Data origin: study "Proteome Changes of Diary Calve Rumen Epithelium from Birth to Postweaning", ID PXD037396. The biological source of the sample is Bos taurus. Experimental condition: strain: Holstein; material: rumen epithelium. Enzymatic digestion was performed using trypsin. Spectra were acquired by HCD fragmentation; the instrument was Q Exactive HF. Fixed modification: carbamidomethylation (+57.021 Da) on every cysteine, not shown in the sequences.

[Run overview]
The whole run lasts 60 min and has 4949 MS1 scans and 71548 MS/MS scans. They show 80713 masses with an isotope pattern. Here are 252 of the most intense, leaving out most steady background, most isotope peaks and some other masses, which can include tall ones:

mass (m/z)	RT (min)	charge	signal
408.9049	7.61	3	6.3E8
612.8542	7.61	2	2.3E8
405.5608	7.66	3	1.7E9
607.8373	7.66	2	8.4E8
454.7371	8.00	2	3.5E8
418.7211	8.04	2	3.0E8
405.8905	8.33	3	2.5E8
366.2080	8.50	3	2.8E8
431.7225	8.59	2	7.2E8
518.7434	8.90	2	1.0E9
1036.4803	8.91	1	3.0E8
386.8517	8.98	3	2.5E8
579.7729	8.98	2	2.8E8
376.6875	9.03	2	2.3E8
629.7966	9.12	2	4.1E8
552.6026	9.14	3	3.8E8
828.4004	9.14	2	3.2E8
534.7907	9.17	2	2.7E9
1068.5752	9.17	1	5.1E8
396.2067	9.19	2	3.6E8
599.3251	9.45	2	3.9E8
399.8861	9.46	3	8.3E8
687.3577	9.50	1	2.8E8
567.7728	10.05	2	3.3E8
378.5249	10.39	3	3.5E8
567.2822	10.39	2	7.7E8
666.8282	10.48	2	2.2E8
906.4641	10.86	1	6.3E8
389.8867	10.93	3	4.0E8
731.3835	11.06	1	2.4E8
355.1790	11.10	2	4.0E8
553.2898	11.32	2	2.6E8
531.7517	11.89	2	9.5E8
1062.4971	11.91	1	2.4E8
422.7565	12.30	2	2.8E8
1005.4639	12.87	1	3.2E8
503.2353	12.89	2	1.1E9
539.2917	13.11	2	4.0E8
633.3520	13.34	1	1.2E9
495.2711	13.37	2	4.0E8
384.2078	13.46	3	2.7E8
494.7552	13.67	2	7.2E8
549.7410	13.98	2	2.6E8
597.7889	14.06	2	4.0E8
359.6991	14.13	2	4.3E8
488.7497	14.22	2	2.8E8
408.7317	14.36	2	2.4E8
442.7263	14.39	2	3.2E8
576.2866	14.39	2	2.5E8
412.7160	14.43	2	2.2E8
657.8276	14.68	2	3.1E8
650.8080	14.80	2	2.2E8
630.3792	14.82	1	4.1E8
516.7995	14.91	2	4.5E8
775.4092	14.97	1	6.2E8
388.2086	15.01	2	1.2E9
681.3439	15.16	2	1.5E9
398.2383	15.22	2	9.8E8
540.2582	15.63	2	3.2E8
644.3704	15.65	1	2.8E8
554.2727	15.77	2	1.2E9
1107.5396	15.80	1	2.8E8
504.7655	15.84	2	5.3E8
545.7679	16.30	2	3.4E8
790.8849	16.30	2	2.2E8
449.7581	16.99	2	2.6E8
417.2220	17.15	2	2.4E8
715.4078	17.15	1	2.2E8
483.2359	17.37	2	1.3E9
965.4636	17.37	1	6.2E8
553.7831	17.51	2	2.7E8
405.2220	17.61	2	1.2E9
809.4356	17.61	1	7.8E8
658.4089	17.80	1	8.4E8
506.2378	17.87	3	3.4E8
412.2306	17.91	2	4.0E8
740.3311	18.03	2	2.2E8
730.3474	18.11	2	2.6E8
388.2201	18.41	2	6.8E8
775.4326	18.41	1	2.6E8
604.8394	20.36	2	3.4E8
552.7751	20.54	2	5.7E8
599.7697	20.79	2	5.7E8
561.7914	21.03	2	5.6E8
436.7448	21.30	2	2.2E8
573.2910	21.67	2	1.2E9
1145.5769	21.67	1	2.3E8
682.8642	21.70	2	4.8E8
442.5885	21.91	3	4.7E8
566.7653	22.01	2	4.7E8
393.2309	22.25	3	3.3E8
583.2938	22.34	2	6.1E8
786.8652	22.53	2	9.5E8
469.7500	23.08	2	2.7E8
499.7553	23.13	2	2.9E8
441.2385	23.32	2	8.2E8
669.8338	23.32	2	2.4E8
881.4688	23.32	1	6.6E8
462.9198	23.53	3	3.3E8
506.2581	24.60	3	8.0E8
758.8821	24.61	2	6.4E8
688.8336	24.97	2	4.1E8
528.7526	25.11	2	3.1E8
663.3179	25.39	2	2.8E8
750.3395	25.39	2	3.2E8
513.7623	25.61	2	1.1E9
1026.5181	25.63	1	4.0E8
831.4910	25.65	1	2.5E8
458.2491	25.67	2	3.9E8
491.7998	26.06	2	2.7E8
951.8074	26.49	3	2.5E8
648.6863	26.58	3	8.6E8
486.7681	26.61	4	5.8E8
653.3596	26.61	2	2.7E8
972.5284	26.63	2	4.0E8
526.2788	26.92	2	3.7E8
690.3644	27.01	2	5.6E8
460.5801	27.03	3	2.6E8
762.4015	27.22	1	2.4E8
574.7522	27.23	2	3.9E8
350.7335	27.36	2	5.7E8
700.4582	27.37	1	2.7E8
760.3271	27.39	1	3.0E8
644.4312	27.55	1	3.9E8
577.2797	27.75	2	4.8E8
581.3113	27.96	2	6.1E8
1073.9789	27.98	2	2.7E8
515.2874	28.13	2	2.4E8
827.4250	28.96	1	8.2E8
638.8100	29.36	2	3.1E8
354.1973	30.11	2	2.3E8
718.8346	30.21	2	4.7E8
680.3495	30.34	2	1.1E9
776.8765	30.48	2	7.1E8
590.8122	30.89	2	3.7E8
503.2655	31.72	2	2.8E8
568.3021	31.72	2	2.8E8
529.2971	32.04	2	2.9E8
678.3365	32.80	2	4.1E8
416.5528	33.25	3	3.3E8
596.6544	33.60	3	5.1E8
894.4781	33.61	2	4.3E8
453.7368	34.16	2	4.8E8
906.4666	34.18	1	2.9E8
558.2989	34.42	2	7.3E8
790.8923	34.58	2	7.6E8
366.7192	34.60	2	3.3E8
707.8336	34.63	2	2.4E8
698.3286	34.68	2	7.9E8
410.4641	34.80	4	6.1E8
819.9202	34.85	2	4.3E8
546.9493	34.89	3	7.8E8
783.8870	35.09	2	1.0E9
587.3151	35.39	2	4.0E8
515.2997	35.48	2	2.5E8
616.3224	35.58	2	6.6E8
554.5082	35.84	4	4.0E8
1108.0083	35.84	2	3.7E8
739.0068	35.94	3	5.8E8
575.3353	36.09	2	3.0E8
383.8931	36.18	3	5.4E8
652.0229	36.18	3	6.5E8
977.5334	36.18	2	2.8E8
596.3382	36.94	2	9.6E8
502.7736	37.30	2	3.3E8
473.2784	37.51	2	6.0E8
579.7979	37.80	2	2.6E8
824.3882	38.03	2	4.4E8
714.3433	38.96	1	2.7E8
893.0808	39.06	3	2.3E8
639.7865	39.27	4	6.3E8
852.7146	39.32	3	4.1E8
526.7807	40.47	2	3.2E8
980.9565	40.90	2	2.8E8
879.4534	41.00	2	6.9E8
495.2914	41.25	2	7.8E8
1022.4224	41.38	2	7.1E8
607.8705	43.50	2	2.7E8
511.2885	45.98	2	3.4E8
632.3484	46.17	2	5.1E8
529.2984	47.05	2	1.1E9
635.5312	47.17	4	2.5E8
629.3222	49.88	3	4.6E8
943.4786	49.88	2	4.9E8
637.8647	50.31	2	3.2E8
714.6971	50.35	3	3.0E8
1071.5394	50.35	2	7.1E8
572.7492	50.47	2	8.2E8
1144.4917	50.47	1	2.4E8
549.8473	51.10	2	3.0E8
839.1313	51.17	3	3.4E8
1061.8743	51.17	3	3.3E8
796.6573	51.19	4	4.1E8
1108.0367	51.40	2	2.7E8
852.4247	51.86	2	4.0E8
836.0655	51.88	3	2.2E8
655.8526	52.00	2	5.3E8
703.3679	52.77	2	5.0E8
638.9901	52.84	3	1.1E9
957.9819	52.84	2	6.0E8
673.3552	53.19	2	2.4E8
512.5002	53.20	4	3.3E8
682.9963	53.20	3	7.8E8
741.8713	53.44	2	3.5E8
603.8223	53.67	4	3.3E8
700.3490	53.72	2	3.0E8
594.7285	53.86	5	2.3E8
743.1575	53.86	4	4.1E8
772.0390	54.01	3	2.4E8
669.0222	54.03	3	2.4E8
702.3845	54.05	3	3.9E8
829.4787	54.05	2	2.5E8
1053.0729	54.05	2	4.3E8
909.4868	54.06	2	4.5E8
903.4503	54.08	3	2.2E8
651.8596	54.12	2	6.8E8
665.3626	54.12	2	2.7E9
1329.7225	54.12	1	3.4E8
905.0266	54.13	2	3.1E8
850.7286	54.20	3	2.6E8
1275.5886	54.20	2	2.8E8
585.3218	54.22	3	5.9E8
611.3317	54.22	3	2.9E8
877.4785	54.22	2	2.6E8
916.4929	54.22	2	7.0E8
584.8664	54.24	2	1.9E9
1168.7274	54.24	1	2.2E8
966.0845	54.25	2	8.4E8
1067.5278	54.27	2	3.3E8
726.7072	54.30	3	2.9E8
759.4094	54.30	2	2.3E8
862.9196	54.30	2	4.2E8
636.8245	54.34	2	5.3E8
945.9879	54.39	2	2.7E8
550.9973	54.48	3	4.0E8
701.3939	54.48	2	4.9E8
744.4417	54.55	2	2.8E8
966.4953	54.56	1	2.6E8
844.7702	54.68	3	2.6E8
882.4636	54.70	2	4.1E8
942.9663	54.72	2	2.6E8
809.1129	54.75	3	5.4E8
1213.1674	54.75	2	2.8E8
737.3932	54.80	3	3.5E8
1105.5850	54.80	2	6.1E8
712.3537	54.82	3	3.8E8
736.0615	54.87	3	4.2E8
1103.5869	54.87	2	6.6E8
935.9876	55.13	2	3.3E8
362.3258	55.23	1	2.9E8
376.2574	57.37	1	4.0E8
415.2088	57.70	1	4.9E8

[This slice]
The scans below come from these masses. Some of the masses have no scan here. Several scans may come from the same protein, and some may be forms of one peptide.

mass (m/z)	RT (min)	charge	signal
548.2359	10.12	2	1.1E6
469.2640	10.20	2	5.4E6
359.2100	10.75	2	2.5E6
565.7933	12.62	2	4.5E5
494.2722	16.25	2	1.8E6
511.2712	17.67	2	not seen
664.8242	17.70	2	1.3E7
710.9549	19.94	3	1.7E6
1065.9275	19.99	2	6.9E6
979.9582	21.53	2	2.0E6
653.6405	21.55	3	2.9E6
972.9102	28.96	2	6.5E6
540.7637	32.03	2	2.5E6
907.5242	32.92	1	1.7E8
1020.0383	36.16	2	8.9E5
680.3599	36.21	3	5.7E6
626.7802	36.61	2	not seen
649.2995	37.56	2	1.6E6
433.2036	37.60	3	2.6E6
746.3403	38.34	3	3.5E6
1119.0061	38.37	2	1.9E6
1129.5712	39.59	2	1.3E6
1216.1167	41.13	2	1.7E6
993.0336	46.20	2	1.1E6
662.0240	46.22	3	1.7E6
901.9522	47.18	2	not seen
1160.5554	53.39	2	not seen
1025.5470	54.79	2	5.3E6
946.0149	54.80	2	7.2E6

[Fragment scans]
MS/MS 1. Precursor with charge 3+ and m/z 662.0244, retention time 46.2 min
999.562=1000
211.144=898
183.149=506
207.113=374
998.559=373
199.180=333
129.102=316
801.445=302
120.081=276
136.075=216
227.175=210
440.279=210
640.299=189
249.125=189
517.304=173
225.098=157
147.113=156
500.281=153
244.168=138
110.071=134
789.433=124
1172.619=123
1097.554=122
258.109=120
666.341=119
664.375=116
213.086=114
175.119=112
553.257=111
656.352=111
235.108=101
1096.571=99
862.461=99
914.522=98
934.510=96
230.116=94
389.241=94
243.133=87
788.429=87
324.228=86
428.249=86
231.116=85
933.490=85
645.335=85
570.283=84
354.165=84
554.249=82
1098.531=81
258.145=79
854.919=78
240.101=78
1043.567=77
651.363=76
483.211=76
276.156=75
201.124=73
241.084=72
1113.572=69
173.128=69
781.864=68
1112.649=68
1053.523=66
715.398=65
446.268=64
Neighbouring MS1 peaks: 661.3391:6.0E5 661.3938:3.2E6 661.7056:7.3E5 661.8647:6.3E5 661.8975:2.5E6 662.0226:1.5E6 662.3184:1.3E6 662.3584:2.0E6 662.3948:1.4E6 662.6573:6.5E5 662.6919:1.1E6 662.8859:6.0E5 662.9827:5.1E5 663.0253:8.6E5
Ions assigned: y1-H2O (129.102); y7 (801.445); y4 (517.304); y1 (147.113); y10 (1172.619); b2 (258.109); b6-H2O (666.341); b5-H2O (553.257); precursor-NH3³⁺ (656.352); y8 (914.522); a2 (230.116); y3 (389.241); b3-NH3 (354.165); b5-NH3 (554.249); y2-H2O (258.145); b2-H2O (240.101); y9 (1043.567); b4-NH3 (483.211); y2 (276.156); b2-NH3 (241.084); b9-NH3 (1053.523)
Possible identities:
1) QEIEALKEEIGNIQLEK - secure

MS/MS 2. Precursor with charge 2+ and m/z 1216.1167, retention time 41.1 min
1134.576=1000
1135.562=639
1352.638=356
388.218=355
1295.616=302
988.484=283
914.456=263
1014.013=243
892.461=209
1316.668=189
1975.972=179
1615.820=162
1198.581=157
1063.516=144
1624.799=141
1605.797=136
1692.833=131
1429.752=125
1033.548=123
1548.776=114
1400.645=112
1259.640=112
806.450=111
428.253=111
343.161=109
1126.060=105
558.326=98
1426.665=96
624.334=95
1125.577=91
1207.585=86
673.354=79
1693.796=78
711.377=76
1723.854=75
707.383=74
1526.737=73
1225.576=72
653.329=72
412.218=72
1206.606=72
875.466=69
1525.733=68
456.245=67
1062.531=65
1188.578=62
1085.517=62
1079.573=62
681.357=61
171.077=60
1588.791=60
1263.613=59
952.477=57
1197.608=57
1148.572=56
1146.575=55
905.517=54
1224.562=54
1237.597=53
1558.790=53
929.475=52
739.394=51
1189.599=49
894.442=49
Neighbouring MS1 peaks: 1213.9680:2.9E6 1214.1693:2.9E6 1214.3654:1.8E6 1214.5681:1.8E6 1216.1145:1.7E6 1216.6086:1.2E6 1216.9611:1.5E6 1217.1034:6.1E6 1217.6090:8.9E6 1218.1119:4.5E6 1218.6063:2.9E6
Ions assigned: y15 (1624.799); b9 (806.450); y13 (1426.665); y6-NH3 (673.354); y16 (1723.854); b8 (707.383); y14+i (1526.737); precursor-H2O²⁺ (1206.606); y8 (875.466); y14 (1525.733); y12 (1263.613); y11 (1148.572); b10 (905.517)
Possible identities:
1) LGVGAATHVVVYDASDQGLYAAPR selected as M+1 - probable

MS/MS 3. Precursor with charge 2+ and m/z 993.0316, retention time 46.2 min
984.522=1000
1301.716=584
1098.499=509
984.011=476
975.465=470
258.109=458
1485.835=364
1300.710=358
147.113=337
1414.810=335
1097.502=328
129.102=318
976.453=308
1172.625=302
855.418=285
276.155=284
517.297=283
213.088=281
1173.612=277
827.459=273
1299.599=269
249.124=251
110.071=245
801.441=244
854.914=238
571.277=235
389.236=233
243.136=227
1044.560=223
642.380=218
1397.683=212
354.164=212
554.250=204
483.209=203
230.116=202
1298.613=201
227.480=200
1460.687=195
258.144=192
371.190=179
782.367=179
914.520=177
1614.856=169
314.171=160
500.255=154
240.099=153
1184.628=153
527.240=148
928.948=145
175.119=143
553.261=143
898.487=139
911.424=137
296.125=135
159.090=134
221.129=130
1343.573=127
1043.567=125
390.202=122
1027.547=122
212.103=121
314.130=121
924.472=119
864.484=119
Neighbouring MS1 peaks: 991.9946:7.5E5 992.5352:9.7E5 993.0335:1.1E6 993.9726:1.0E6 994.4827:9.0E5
Ions assigned: y11+i (1301.716); precursor-NH3²⁺ (984.011); b2 (258.109); y11 (1300.710); y1 (147.113); y1-H2O (129.102); y10 (1172.625); y2 (276.155); y4 (517.297); y7 (801.441); b5 (571.277); y3 (389.236); b3-NH3 (354.164); b5-NH3 (554.250); b4-NH3 (483.209); a2 (230.116); y2-H2O (258.144); b3 (371.190); y8 (914.520); int(IEA) (314.171); b2-H2O (240.099); b5-H2O (553.261); y9 (1043.567); b8-NH3 (924.472)
Possible identities:
1) QEIEALKEEIGNIQLEK selected as M+1 - secure

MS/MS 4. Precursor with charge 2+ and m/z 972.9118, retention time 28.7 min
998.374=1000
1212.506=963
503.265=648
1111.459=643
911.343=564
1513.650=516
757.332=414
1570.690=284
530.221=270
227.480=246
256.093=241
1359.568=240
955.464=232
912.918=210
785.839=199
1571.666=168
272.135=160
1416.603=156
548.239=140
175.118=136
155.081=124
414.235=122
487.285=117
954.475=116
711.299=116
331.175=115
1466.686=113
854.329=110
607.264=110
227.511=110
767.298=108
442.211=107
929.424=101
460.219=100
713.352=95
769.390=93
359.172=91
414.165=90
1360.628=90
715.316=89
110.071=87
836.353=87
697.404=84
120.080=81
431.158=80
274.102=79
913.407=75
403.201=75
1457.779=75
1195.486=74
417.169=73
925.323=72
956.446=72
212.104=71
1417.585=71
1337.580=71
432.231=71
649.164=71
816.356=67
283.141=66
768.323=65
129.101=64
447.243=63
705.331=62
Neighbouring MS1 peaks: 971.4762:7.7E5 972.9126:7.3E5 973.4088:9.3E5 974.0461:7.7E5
Ions assigned: y9 (998.374); y11 (1212.506); y10 (1111.459); y8 (911.343); y14 (1513.650); y14²⁺ (757.332); y15 (1570.690); b3-H2O (256.093); y12 (1359.568); y15²⁺ (785.839); y13 (1416.603); y1 (175.118); int(GP) (155.081); y7 (854.329); y5 (607.264); y6 (767.298); b10-H2O (929.424); int(GPGF) (359.172); b5-H2O (414.165); b8-H2O (715.316); y16²⁺ (836.353); Imm-F (120.080); b3 (274.102); y11-NH3 (1195.486); int(GPG) (212.104); b9-H2O (816.356)
Possible identities:
1) DSATGPGFTLSGSCCQGSR - secure

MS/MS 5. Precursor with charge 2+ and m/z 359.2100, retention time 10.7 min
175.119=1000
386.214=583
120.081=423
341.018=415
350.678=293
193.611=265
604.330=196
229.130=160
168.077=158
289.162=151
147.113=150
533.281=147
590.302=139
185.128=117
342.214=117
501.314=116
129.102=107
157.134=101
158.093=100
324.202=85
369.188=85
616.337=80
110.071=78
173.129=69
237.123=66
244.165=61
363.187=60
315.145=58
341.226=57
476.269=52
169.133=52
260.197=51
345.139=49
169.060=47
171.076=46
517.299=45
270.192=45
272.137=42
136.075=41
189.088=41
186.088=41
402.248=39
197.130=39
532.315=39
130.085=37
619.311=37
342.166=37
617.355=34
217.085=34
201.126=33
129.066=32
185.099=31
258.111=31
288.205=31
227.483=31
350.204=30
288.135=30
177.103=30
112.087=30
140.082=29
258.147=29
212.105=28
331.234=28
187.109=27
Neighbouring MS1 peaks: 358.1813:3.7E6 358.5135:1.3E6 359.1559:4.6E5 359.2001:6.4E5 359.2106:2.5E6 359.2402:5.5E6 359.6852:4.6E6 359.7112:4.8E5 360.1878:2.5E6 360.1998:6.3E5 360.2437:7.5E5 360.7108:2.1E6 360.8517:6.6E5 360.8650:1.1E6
Ions assigned: y6 (604.330); y1 (147.113); y1-H2O (129.102); a2 (173.129); y2 (260.197); y5 (517.299); y1-NH3 (130.085); b2 (201.126); precursor-H2O²⁺ (350.204); b3 (258.147); y3 (331.234)
Possible identities:
1) LSGEALK - probable

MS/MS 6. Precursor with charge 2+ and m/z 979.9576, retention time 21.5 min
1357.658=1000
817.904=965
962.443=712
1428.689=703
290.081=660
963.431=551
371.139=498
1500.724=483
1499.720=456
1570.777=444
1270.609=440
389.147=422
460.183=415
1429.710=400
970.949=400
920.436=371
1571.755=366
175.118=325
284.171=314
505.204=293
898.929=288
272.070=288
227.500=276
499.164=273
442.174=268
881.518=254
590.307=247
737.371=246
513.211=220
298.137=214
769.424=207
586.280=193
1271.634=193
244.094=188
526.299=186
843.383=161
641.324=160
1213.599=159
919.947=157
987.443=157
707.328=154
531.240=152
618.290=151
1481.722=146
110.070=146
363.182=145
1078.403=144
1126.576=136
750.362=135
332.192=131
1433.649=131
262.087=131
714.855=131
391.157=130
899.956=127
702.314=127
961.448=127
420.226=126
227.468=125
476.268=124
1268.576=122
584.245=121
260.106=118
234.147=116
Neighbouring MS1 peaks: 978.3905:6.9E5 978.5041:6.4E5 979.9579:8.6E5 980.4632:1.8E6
Ions assigned: y12 (1357.658); y13 (1428.689); b2 (290.081); b3-H2O (371.139); y14+i (1500.724); y14 (1499.720); y15 (1570.777); y11 (1270.609); b3 (389.147); b4 (460.183); precursor-H2O²⁺ (970.949); y2 (284.171); b2-H2O (272.070); b4-H2O (442.174); b5-H2O (513.211); y6 (769.424); y4 (526.299); y5 (641.324); y10 (1213.599); y14-H2O (1481.722); Imm-H (110.070); y9 (1126.576); y14²⁺ (750.362); b14 (1433.649); a2 (262.087); y13²⁺ (714.855); b6-H2O (584.245); int(CV) (260.106)
Possible identities:
1) ECVAAASGSEEVKDLEHK - secure

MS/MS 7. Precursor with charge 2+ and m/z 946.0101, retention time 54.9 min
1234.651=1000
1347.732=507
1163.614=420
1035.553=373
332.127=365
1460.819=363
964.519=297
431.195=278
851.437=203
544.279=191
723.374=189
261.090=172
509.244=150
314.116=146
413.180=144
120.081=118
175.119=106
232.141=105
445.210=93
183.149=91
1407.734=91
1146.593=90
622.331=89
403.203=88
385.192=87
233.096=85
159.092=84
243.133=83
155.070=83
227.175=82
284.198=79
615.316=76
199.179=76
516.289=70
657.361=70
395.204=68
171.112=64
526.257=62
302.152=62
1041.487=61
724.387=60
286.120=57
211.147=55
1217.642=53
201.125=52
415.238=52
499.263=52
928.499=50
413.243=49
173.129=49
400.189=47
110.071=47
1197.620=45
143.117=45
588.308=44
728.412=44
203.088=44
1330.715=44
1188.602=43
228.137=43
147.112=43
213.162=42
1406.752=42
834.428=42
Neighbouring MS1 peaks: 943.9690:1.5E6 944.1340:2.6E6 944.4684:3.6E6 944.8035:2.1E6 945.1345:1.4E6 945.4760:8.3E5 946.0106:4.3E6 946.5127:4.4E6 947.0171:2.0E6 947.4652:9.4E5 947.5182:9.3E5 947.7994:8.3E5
Ions assigned: y11 (1234.651); y12 (1347.732); y10 (1163.614); y9 (1035.553); b3 (332.127); y13 (1460.819); y8 (964.519); b4 (431.195); y7 (851.437); b5 (544.279); y6 (723.374); b2 (261.090); y4 (509.244); b3-H2O (314.116); b4-H2O (413.180); y1 (175.119); y2 (232.141); y10-NH3 (1146.593); y5 (622.331); a4 (403.203); a2 (233.096); int(LI) (227.175); int(AVL) (284.198); int(LI-CO) (199.179); b6 (657.361); y3 (395.204); int(AV) (171.112); int(MAV) (302.152); int(MAVL) (415.238); int(AV-CO) (143.117); y12-NH3 (1330.715)
Possible identities:
1) EMAVLIAQALQTINYGR - secure

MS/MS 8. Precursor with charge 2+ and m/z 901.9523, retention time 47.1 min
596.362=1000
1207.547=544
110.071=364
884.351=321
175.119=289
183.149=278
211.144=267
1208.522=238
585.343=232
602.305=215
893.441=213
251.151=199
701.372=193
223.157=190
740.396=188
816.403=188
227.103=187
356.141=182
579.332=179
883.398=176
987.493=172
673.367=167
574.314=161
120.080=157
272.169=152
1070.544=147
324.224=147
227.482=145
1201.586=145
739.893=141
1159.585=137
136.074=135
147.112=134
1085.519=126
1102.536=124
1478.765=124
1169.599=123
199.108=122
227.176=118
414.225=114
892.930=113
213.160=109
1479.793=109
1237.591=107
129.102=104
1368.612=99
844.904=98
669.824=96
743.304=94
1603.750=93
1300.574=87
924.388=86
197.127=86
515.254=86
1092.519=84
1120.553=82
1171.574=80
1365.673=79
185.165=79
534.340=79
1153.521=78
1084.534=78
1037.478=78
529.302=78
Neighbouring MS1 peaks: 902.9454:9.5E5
Ions assigned: y5 (596.362); b10 (1207.547); Imm-H (110.071); y1 (175.119); b5 (602.305); precursor-NH3²⁺ (893.441); b6 (701.372); b7 (816.403); y5-NH3 (579.332); y8 (987.493); a5 (574.314); Imm-F (120.080); y2 (272.169); y10 (1201.586); y9-NH3 (1085.519); y9 (1102.536); precursor-H2O²⁺ (892.930); y11²⁺ (669.824); b9 (1092.519); y9-H2O (1084.534)
Possible identities:
1) FGLFHVDFEDPARPR - secure

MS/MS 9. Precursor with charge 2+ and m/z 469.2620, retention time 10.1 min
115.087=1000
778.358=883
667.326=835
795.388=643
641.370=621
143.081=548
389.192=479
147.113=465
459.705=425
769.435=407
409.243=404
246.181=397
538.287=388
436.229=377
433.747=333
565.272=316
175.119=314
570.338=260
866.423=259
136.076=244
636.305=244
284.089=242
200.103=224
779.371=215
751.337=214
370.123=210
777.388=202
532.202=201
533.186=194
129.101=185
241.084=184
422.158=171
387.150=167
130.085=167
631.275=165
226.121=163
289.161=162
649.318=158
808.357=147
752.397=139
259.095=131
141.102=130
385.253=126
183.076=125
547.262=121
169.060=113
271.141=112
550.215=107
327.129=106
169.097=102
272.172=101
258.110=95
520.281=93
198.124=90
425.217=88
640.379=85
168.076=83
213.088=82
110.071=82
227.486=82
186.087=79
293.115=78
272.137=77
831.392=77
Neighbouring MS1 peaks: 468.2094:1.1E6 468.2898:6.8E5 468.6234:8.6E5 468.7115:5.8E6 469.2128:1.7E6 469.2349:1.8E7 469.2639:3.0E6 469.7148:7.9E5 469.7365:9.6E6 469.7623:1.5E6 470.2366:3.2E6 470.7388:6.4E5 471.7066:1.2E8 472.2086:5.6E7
Ions assigned: y6 (641.370); y7 (769.435); y8²⁺ (433.747); y1 (175.119); y5 (570.338); y7-NH3 (752.397); a2 (141.102); y3 (385.253); b2 (169.097); b5 (425.217)
Possible identities:
1) APQAGQPLR - secure
Looks chimeric with: AAQEEYVK, 2+, precursor 469.23. Ions: b2 (143.081); y1 (147.113); y2 (246.181); b3 (271.141); y3 (409.243); y4 (538.287); y6 (795.388); y7 (866.423)

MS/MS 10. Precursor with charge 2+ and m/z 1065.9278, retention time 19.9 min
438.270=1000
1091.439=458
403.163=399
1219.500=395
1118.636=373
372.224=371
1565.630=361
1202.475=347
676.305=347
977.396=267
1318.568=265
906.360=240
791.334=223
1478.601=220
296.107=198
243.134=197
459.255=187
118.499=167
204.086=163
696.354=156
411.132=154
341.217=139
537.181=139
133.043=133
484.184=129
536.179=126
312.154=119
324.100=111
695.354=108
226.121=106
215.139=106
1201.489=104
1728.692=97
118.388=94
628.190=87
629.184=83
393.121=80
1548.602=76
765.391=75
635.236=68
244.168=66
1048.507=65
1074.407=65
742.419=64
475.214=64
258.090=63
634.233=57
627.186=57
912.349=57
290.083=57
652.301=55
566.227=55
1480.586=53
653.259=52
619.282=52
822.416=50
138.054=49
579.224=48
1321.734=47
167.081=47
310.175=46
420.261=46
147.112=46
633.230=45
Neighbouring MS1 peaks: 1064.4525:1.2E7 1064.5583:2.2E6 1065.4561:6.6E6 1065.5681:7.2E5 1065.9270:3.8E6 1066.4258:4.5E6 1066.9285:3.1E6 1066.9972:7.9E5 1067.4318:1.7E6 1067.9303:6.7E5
Ions assigned: y10 (1091.439); b3 (403.163); y11 (1219.500); y3 (372.224); y14 (1565.630); y11-NH3 (1202.475); y6 (676.305); y9 (977.396); y12 (1318.568); y8 (906.360); y7 (791.334); y13 (1478.601); int(CY-CO) (296.107); b2 (243.134); y4 (459.255); int(CYS) (411.132); Imm-C(cam) (133.043); int(CY) (324.100); a2 (215.139); y11-H2O (1201.489); y15 (1728.692); int(CYS-H2O) (393.121); y14-NH3 (1548.602); y10-NH3 (1074.407); b7 (912.349); int(EC) (290.083); b4 (566.227); b5 (653.259); y5 (619.282); y1 (147.112)
Possible identities:
1) LECYSCVQNADDGCSPQK - secure

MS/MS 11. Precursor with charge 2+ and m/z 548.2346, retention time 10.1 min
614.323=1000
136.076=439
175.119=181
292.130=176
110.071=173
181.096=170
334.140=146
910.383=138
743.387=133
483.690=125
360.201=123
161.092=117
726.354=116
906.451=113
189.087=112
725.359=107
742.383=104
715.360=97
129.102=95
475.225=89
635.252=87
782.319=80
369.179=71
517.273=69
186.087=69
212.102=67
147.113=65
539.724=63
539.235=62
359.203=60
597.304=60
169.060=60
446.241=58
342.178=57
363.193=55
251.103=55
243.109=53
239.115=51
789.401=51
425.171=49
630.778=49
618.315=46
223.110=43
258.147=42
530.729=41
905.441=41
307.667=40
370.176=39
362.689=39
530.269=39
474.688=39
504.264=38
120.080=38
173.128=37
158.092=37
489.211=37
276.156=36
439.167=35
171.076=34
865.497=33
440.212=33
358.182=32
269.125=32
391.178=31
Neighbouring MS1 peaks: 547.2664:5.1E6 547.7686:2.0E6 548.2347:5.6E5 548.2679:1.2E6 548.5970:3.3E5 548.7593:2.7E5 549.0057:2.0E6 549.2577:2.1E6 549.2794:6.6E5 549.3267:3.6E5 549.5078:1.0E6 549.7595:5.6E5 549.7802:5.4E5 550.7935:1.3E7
Ions assigned: y1 (175.119); y8 (910.383); y3 (360.201); y4 (475.225); y5 (635.252); y6 (782.319); b2 (186.087); precursor-NH3²⁺ (539.724); precursor-H2O²⁺ (539.235); b2-NH3 (169.060); b3 (243.109); Imm-F (120.080); a2 (158.092)
Possible identities:
1) GQGAFCN(deam)GQR - secure

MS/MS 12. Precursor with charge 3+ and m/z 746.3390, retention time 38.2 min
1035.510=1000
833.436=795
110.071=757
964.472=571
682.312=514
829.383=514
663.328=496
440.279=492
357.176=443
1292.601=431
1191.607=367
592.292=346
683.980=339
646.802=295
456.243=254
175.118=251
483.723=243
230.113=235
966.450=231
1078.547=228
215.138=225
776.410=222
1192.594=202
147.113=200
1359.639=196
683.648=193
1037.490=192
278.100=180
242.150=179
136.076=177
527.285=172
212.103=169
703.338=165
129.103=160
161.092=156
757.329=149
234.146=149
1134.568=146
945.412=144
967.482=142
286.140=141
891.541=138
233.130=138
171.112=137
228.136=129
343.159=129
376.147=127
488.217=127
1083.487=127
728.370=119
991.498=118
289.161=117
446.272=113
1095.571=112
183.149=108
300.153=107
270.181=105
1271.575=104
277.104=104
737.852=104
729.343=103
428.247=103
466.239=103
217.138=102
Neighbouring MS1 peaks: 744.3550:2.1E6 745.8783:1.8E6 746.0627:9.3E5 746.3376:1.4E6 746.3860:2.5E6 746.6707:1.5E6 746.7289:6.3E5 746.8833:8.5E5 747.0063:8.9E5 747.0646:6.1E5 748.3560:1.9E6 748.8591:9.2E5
Ions assigned: Imm-H (110.071); y6 (682.312); y7 (829.383); y12 (1292.601); y18³⁺+i (683.980); y12²⁺ (646.802); y1 (175.118); y8²⁺ (483.723); int(SAA) (230.113); y8 (966.450); y18³⁺ (683.648); y9 (1037.490); Imm-Y (136.076); int(SAA-H2O) (212.103); y13²⁺ (703.338); a2 (161.092); int(PYDHML) (757.329); b8 (945.412); b3 (286.140); int(PYD) (376.147); b12 (1271.575); y4 (466.239)
Possible identities:
1) TSPYDHMLPSAAHFSEYAGR - probable
Looks chimeric with: ADIGVAMGIAGSDVSK, 2+, precursor 745.88. Ions: y1 (147.113); y2 (234.146); b3 (300.153); b4 (357.176); b5 (456.243); b6 (527.285); y6 (592.292); y7 (663.328); y8 (776.410); y9 (833.436); y10 (964.472); y11 (1035.510); y13 (1191.607)

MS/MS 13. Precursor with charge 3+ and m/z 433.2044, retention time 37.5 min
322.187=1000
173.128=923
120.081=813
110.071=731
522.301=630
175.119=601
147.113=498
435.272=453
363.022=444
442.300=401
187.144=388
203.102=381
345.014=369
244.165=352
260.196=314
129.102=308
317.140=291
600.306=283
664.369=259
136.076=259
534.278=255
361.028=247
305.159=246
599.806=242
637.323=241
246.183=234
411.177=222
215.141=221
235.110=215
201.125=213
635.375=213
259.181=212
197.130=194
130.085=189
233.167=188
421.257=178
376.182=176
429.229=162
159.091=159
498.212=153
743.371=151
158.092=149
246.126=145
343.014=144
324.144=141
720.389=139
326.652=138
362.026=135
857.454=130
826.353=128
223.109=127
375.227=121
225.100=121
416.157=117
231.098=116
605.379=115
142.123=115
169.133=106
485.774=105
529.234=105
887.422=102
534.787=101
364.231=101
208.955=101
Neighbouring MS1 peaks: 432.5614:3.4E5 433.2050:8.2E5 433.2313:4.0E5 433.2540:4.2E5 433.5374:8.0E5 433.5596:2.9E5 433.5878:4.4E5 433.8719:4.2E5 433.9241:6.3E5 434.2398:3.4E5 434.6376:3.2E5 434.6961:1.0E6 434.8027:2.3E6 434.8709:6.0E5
Ions assigned: y2 (322.187); Imm-F (120.081); Imm-H (110.071); y4 (522.301); y1 (175.119); y3 (435.272); Imm-Y (136.076); y2-NH3 (305.159); y5 (637.323); b3 (411.177); Imm-W (159.091); b4 (498.212); y1-NH3 (158.092); a2 (246.126); y7 (887.422)
Possible identities:
1) SWHSYDSLFR - secure

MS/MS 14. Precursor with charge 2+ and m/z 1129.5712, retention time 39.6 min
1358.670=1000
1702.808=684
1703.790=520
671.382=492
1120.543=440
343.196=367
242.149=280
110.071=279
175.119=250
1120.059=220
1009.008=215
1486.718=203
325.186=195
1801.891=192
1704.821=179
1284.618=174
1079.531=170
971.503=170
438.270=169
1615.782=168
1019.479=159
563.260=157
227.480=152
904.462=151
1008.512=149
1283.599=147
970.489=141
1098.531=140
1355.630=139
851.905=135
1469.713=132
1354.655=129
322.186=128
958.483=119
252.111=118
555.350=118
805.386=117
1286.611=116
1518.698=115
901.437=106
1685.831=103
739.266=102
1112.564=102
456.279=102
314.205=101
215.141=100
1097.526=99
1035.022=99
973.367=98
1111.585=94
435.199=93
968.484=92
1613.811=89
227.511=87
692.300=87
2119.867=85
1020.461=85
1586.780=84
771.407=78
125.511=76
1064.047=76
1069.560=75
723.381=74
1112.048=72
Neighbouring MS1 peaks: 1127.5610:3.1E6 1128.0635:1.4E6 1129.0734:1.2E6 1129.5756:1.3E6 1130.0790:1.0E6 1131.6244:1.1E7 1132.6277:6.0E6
Ions assigned: y11 (1358.670); y14 (1702.808); precursor-NH3²⁺ (1120.543); b3 (343.196); b2 (242.149); y1 (175.119); precursor-H2O²⁺ (1120.059); y17²⁺+i (1009.008); y12 (1486.718); b3-H2O (325.186); y15 (1801.891); b4-H2O (438.270); y13 (1615.782); y8 (1019.479); y4 (563.260); y7 (904.462); y17²⁺ (1008.512); y14²⁺ (851.905); y12-NH3 (1469.713); b5 (555.350); y6 (805.386); y15²⁺ (901.437); b4 (456.279); int(TLV) (314.205); y3 (435.199); b17-H2O²⁺ (968.484); y5 (692.300)
Possible identities:
1) LQTLVSEQPNKDVLEQMER selected as M+1 - probable

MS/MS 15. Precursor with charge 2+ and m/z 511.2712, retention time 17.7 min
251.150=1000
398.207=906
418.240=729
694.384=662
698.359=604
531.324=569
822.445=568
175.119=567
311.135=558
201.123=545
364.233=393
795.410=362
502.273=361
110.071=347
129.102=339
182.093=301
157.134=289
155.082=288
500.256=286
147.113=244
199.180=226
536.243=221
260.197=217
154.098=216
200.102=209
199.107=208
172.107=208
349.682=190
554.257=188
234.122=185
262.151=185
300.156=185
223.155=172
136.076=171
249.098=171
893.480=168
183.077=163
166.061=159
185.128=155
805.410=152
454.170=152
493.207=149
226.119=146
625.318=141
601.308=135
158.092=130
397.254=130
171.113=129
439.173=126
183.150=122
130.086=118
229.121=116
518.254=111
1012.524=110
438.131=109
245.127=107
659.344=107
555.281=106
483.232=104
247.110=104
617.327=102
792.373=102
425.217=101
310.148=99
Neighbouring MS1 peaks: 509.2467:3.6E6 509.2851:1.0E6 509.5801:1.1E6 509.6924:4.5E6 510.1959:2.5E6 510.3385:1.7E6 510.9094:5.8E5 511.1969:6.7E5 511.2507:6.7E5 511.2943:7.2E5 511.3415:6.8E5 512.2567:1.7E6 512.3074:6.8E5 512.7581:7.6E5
Ions assigned: y4 (418.240); y6 (694.384); y5 (531.324); y7 (822.445); y1 (175.119); b3-NH3 (311.135); precursor-H2O²⁺ (502.273); b2-H2O (182.093); b2 (200.102); a2 (172.107); y2 (262.151); Imm-Y (136.076); y8 (893.480); b2-NH3 (183.077); y7-NH3 (805.410); y1-NH3 (158.092); y2-NH3 (245.127); b3-H2O (310.148)
Possible identities:
1) QAQYLGVSR - secure

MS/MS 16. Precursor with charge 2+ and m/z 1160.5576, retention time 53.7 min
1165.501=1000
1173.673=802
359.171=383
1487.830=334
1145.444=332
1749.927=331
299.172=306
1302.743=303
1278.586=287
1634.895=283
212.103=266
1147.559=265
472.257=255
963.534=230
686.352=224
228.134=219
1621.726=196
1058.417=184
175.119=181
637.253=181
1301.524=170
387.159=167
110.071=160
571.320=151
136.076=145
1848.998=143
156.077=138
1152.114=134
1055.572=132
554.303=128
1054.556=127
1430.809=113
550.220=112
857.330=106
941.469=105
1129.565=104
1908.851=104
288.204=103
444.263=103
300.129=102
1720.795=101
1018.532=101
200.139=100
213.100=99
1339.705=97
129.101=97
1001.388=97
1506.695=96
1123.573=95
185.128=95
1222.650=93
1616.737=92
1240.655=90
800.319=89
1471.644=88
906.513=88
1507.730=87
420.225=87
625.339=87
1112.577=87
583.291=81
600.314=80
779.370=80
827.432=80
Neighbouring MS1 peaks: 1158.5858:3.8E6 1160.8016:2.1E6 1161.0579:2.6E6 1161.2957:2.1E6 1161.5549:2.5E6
Ions assigned: y10 (1165.501); b3 (299.172); y11 (1278.586); y14 (1621.726); y17 (1908.851); y15 (1720.795); b13 (1339.705); y1-H2O (129.101); y13 (1506.695); b2 (185.128); y3 (420.225); b6-NH3 (583.291); b6 (600.314)
Possible identities:
1) ALNIGMVDDILPSSDETECLK - secure

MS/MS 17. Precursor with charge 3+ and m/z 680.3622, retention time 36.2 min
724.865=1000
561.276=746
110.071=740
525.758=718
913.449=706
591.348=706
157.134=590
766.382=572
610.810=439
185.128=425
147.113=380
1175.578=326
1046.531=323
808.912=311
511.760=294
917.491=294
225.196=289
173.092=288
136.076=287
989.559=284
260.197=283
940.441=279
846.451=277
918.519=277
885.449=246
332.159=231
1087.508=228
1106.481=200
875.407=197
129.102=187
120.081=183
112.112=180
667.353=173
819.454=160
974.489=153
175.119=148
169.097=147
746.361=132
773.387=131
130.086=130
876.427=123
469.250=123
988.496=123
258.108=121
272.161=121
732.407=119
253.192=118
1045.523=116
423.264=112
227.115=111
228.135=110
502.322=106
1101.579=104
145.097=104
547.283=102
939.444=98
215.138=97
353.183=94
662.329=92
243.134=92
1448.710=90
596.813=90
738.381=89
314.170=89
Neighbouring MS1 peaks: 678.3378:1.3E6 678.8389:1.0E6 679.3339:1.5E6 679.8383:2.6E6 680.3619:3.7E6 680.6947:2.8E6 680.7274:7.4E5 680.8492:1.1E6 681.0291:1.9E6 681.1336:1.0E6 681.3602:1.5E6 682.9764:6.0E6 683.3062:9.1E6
Ions assigned: b13²⁺ (724.865); b10²⁺ (561.276); Imm-H (110.071); b9²⁺ (525.758); b8 (913.449); y5 (591.348); b7 (766.382); b11²⁺ (610.810); y1 (147.113); b15²⁺ (808.912); Imm-Y (136.076); y9 (989.559); y2 (260.197); y8 (918.519); a8 (885.449); int(PAY) (332.159); y1-H2O (129.102); Imm-F (120.081); b12²⁺ (667.353); y7 (819.454); int(PA) (169.097); b14²⁺ (773.387); y1-NH3 (130.086); b4 (469.250); y3 (423.264); b2-NH3 (227.115); b13 (1448.710)
Possible identities:
1) SRPQPAEFHAVLDPAYIK - secure
Looks chimeric with: ALEEANTELELK, 2+, precursor 680.35. Ions: b2 (185.128); b3 (314.170); y4 (502.322); y6 (732.407); y7 (846.451); y8 (917.491); y9 (1046.531); y10 (1175.578)

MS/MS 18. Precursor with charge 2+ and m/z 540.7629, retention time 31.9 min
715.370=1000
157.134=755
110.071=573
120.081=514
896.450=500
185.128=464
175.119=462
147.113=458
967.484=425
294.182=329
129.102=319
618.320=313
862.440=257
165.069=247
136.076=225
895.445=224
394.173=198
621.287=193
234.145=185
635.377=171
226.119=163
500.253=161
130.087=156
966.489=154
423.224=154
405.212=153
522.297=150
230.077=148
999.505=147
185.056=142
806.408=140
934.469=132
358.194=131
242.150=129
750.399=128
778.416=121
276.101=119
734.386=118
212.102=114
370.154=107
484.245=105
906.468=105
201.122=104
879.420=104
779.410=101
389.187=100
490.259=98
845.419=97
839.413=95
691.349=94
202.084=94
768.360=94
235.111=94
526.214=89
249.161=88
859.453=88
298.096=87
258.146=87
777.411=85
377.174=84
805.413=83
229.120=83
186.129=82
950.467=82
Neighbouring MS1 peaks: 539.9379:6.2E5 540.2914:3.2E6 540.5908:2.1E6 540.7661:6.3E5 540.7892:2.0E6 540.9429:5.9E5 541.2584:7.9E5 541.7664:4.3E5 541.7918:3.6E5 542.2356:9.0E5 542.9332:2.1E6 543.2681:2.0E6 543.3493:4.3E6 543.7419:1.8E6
Ions assigned: Imm-F (120.081); y1 (147.113); y2 (294.182); y1-H2O (129.102); y5 (635.377); y1-NH3 (130.087); y3 (423.224); y3-H2O (405.212); y4 (522.297); b2 (230.077); y6 (750.399); a2 (202.084)
Possible identities:
1) DNTDLVEFK - secure
Looks chimeric with: IALYCHQLNICSK, 3+, precursor 540.60. Ions: b2 (185.128); y2 (234.145); y3 (394.173); y6 (734.386); y7 (862.440); b8 (999.505)

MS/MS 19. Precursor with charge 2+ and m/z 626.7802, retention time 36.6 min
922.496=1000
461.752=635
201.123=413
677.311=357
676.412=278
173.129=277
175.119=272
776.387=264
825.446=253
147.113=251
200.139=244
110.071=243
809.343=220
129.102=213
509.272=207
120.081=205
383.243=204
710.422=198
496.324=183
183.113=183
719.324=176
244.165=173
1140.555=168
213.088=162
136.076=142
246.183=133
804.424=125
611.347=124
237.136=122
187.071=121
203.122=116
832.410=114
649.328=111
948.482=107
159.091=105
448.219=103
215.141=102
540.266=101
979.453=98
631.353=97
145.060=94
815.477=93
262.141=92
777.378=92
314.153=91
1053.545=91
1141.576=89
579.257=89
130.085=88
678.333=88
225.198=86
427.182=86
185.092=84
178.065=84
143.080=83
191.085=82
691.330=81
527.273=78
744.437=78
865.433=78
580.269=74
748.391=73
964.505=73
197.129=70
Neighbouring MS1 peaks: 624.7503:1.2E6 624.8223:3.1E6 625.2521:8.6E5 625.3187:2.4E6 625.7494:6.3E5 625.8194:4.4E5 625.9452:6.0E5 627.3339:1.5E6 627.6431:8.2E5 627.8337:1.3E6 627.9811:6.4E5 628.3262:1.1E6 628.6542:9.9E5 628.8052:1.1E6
Ions assigned: y1 (147.113); y6 (809.343); y1-H2O (129.102); Imm-W (159.091); y3 (448.219); y8 (979.453); b2 (145.060); y2 (262.141); y4 (579.257); y1-NH3 (130.085)
Possible identities:
1) SGEGITEMWDK - probable

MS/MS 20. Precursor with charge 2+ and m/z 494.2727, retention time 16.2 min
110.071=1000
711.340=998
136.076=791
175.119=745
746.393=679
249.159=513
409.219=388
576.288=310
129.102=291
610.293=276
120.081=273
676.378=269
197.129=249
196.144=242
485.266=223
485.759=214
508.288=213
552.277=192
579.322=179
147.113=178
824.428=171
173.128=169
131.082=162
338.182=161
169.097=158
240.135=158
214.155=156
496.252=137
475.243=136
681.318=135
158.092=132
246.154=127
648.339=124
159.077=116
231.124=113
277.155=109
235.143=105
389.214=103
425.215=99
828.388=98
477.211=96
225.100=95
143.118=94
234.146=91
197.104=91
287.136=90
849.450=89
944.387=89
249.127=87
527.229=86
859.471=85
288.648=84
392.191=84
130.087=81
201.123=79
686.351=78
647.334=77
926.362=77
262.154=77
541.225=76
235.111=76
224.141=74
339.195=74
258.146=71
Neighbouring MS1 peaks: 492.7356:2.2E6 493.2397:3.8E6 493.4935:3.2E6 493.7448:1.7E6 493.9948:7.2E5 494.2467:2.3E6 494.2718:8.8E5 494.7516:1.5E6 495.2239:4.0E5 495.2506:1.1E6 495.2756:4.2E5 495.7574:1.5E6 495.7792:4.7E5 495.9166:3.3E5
Ions assigned: Imm-H (110.071); Imm-Y (136.076); y1 (175.119); y6 (746.393); y4 (576.288); precursor-H2O²⁺ (485.266); precursor-NH3²⁺ (485.759); y2 (338.182); a2 (214.155); y3 (475.243); y1-NH3 (158.092); y7 (859.471); y4²⁺ (288.648); b2-H2O (224.141)
Possible identities:
1) QLGLTHYR - secure
Looks chimeric with: KHNNCMASHLTPAVYAR, 4+, precursor 493.24. Ions: y2 (246.154); y3 (409.219); y4 (508.288); y5 (579.322); y6 (676.378)

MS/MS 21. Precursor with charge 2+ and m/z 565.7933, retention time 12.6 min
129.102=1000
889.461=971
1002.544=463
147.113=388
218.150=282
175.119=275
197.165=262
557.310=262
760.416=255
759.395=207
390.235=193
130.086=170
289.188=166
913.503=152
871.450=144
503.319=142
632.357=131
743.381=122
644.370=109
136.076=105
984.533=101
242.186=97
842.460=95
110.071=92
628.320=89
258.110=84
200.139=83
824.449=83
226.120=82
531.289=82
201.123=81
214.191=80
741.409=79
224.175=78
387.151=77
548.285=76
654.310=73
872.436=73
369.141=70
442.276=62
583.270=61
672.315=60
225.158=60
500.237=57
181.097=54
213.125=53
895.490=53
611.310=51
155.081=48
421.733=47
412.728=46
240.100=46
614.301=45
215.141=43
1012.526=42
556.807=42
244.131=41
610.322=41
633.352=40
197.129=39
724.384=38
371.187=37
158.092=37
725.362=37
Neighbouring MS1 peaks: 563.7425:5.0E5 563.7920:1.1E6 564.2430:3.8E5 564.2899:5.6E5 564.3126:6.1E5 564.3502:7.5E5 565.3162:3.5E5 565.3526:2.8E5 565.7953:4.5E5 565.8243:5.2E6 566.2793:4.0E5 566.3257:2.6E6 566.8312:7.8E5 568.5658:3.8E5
Ions assigned: y1 (175.119); y6 (759.395); y5 (644.370); y4 (531.289); b5-NH3 (583.270); y1-NH3 (158.092)
Possible identities:
1) ENKDIENLR - probable

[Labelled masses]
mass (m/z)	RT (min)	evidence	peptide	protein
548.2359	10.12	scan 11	GQGAFCN(deam)GQR	IMPA2
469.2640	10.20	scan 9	APQAGQPLR	MPST
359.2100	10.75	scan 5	LSGEALK	PSME2
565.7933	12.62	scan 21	ENKDIENLR	KTN1
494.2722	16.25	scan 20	QLGLTHYR	GBA3
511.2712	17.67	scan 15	QAQYLGVSR	AHCY
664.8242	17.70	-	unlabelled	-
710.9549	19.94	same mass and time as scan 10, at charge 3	LECYSCVQNADDGCSPQK	LYPD3
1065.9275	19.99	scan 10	LECYSCVQNADDGCSPQK	LYPD3
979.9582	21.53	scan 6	ECVAAASGSEEVKDLEHK	KTN1
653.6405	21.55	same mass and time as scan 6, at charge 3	ECVAAASGSEEVKDLEHK	KTN1
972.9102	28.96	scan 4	DSATGPGFTLSGSCCQGSR	LYPD3
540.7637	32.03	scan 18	DNTDLVEFK	NAT1
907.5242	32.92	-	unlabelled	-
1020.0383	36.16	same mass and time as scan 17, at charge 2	SRPQPAEFHAVLDPAYIK	MPST
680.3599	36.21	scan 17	SRPQPAEFHAVLDPAYIK	MPST
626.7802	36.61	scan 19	SGEGITEMWDK	MMAA
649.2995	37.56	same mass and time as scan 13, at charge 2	SWHSYDSLFR	GBA3
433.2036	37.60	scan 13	SWHSYDSLFR	GBA3
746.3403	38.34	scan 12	TSPYDHMLPSAAHFSEYAGR	MPST
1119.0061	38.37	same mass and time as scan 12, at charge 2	TSPYDHMLPSAAHFSEYAGR	MPST
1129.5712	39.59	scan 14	LQTLVSEQPNKDVLEQMER selected as M+1	KTN1
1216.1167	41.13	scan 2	LGVGAATHVVVYDASDQGLYAAPR selected as M+1	MPST
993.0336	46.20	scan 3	QEIEALKEEIGNIQLEK selected as M+1	KTN1
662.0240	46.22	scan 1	QEIEALKEEIGNIQLEK	KTN1
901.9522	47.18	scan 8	FGLFHVDFEDPARPR	GBA3
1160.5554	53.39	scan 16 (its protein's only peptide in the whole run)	ALNIGMVDDILPSSDETECLK	ECHDC1 (rests on one peptide)
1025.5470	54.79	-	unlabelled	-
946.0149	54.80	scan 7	EMAVLIAQALQTINYGR	IMPA2

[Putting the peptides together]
- Scans 1, 3, 6, 14 and 21: 4 peptides of Kinectin 1 (KTN1, A0AAA9SFW6). These scans cover residues 717-735, 836-852, 1104-1121 and 1195-1203 of its 1357 residues.
- Scans 2, 9, 12 and 17: 4 peptides of Sulfurtransferase (MPST, A0A3Q1M9D2). These scans cover residues 304-312, 351-394 and 429-446 of its 579 residues.
- Scans 4 and 10: 2 peptides of Ly6/PLAUR domain-containing protein 3 (LYPD3, F1MHK5). These scans cover residues 33-50 and 204-222 of its 358 residues.
- Scans 7 and 11: 2 peptides of Inositol-1-monophosphatase (IMPA2, E1BPR2). These scans cover residues 203-212 and 324-340 of its 344 residues.
- Scans 8, 13 and 20: 3 peptides of Cytosolic beta-glucosidase (GBA3, A0A3Q1M378). These scans cover residues 68-75, 204-213 and 472-486 of its 508 residues.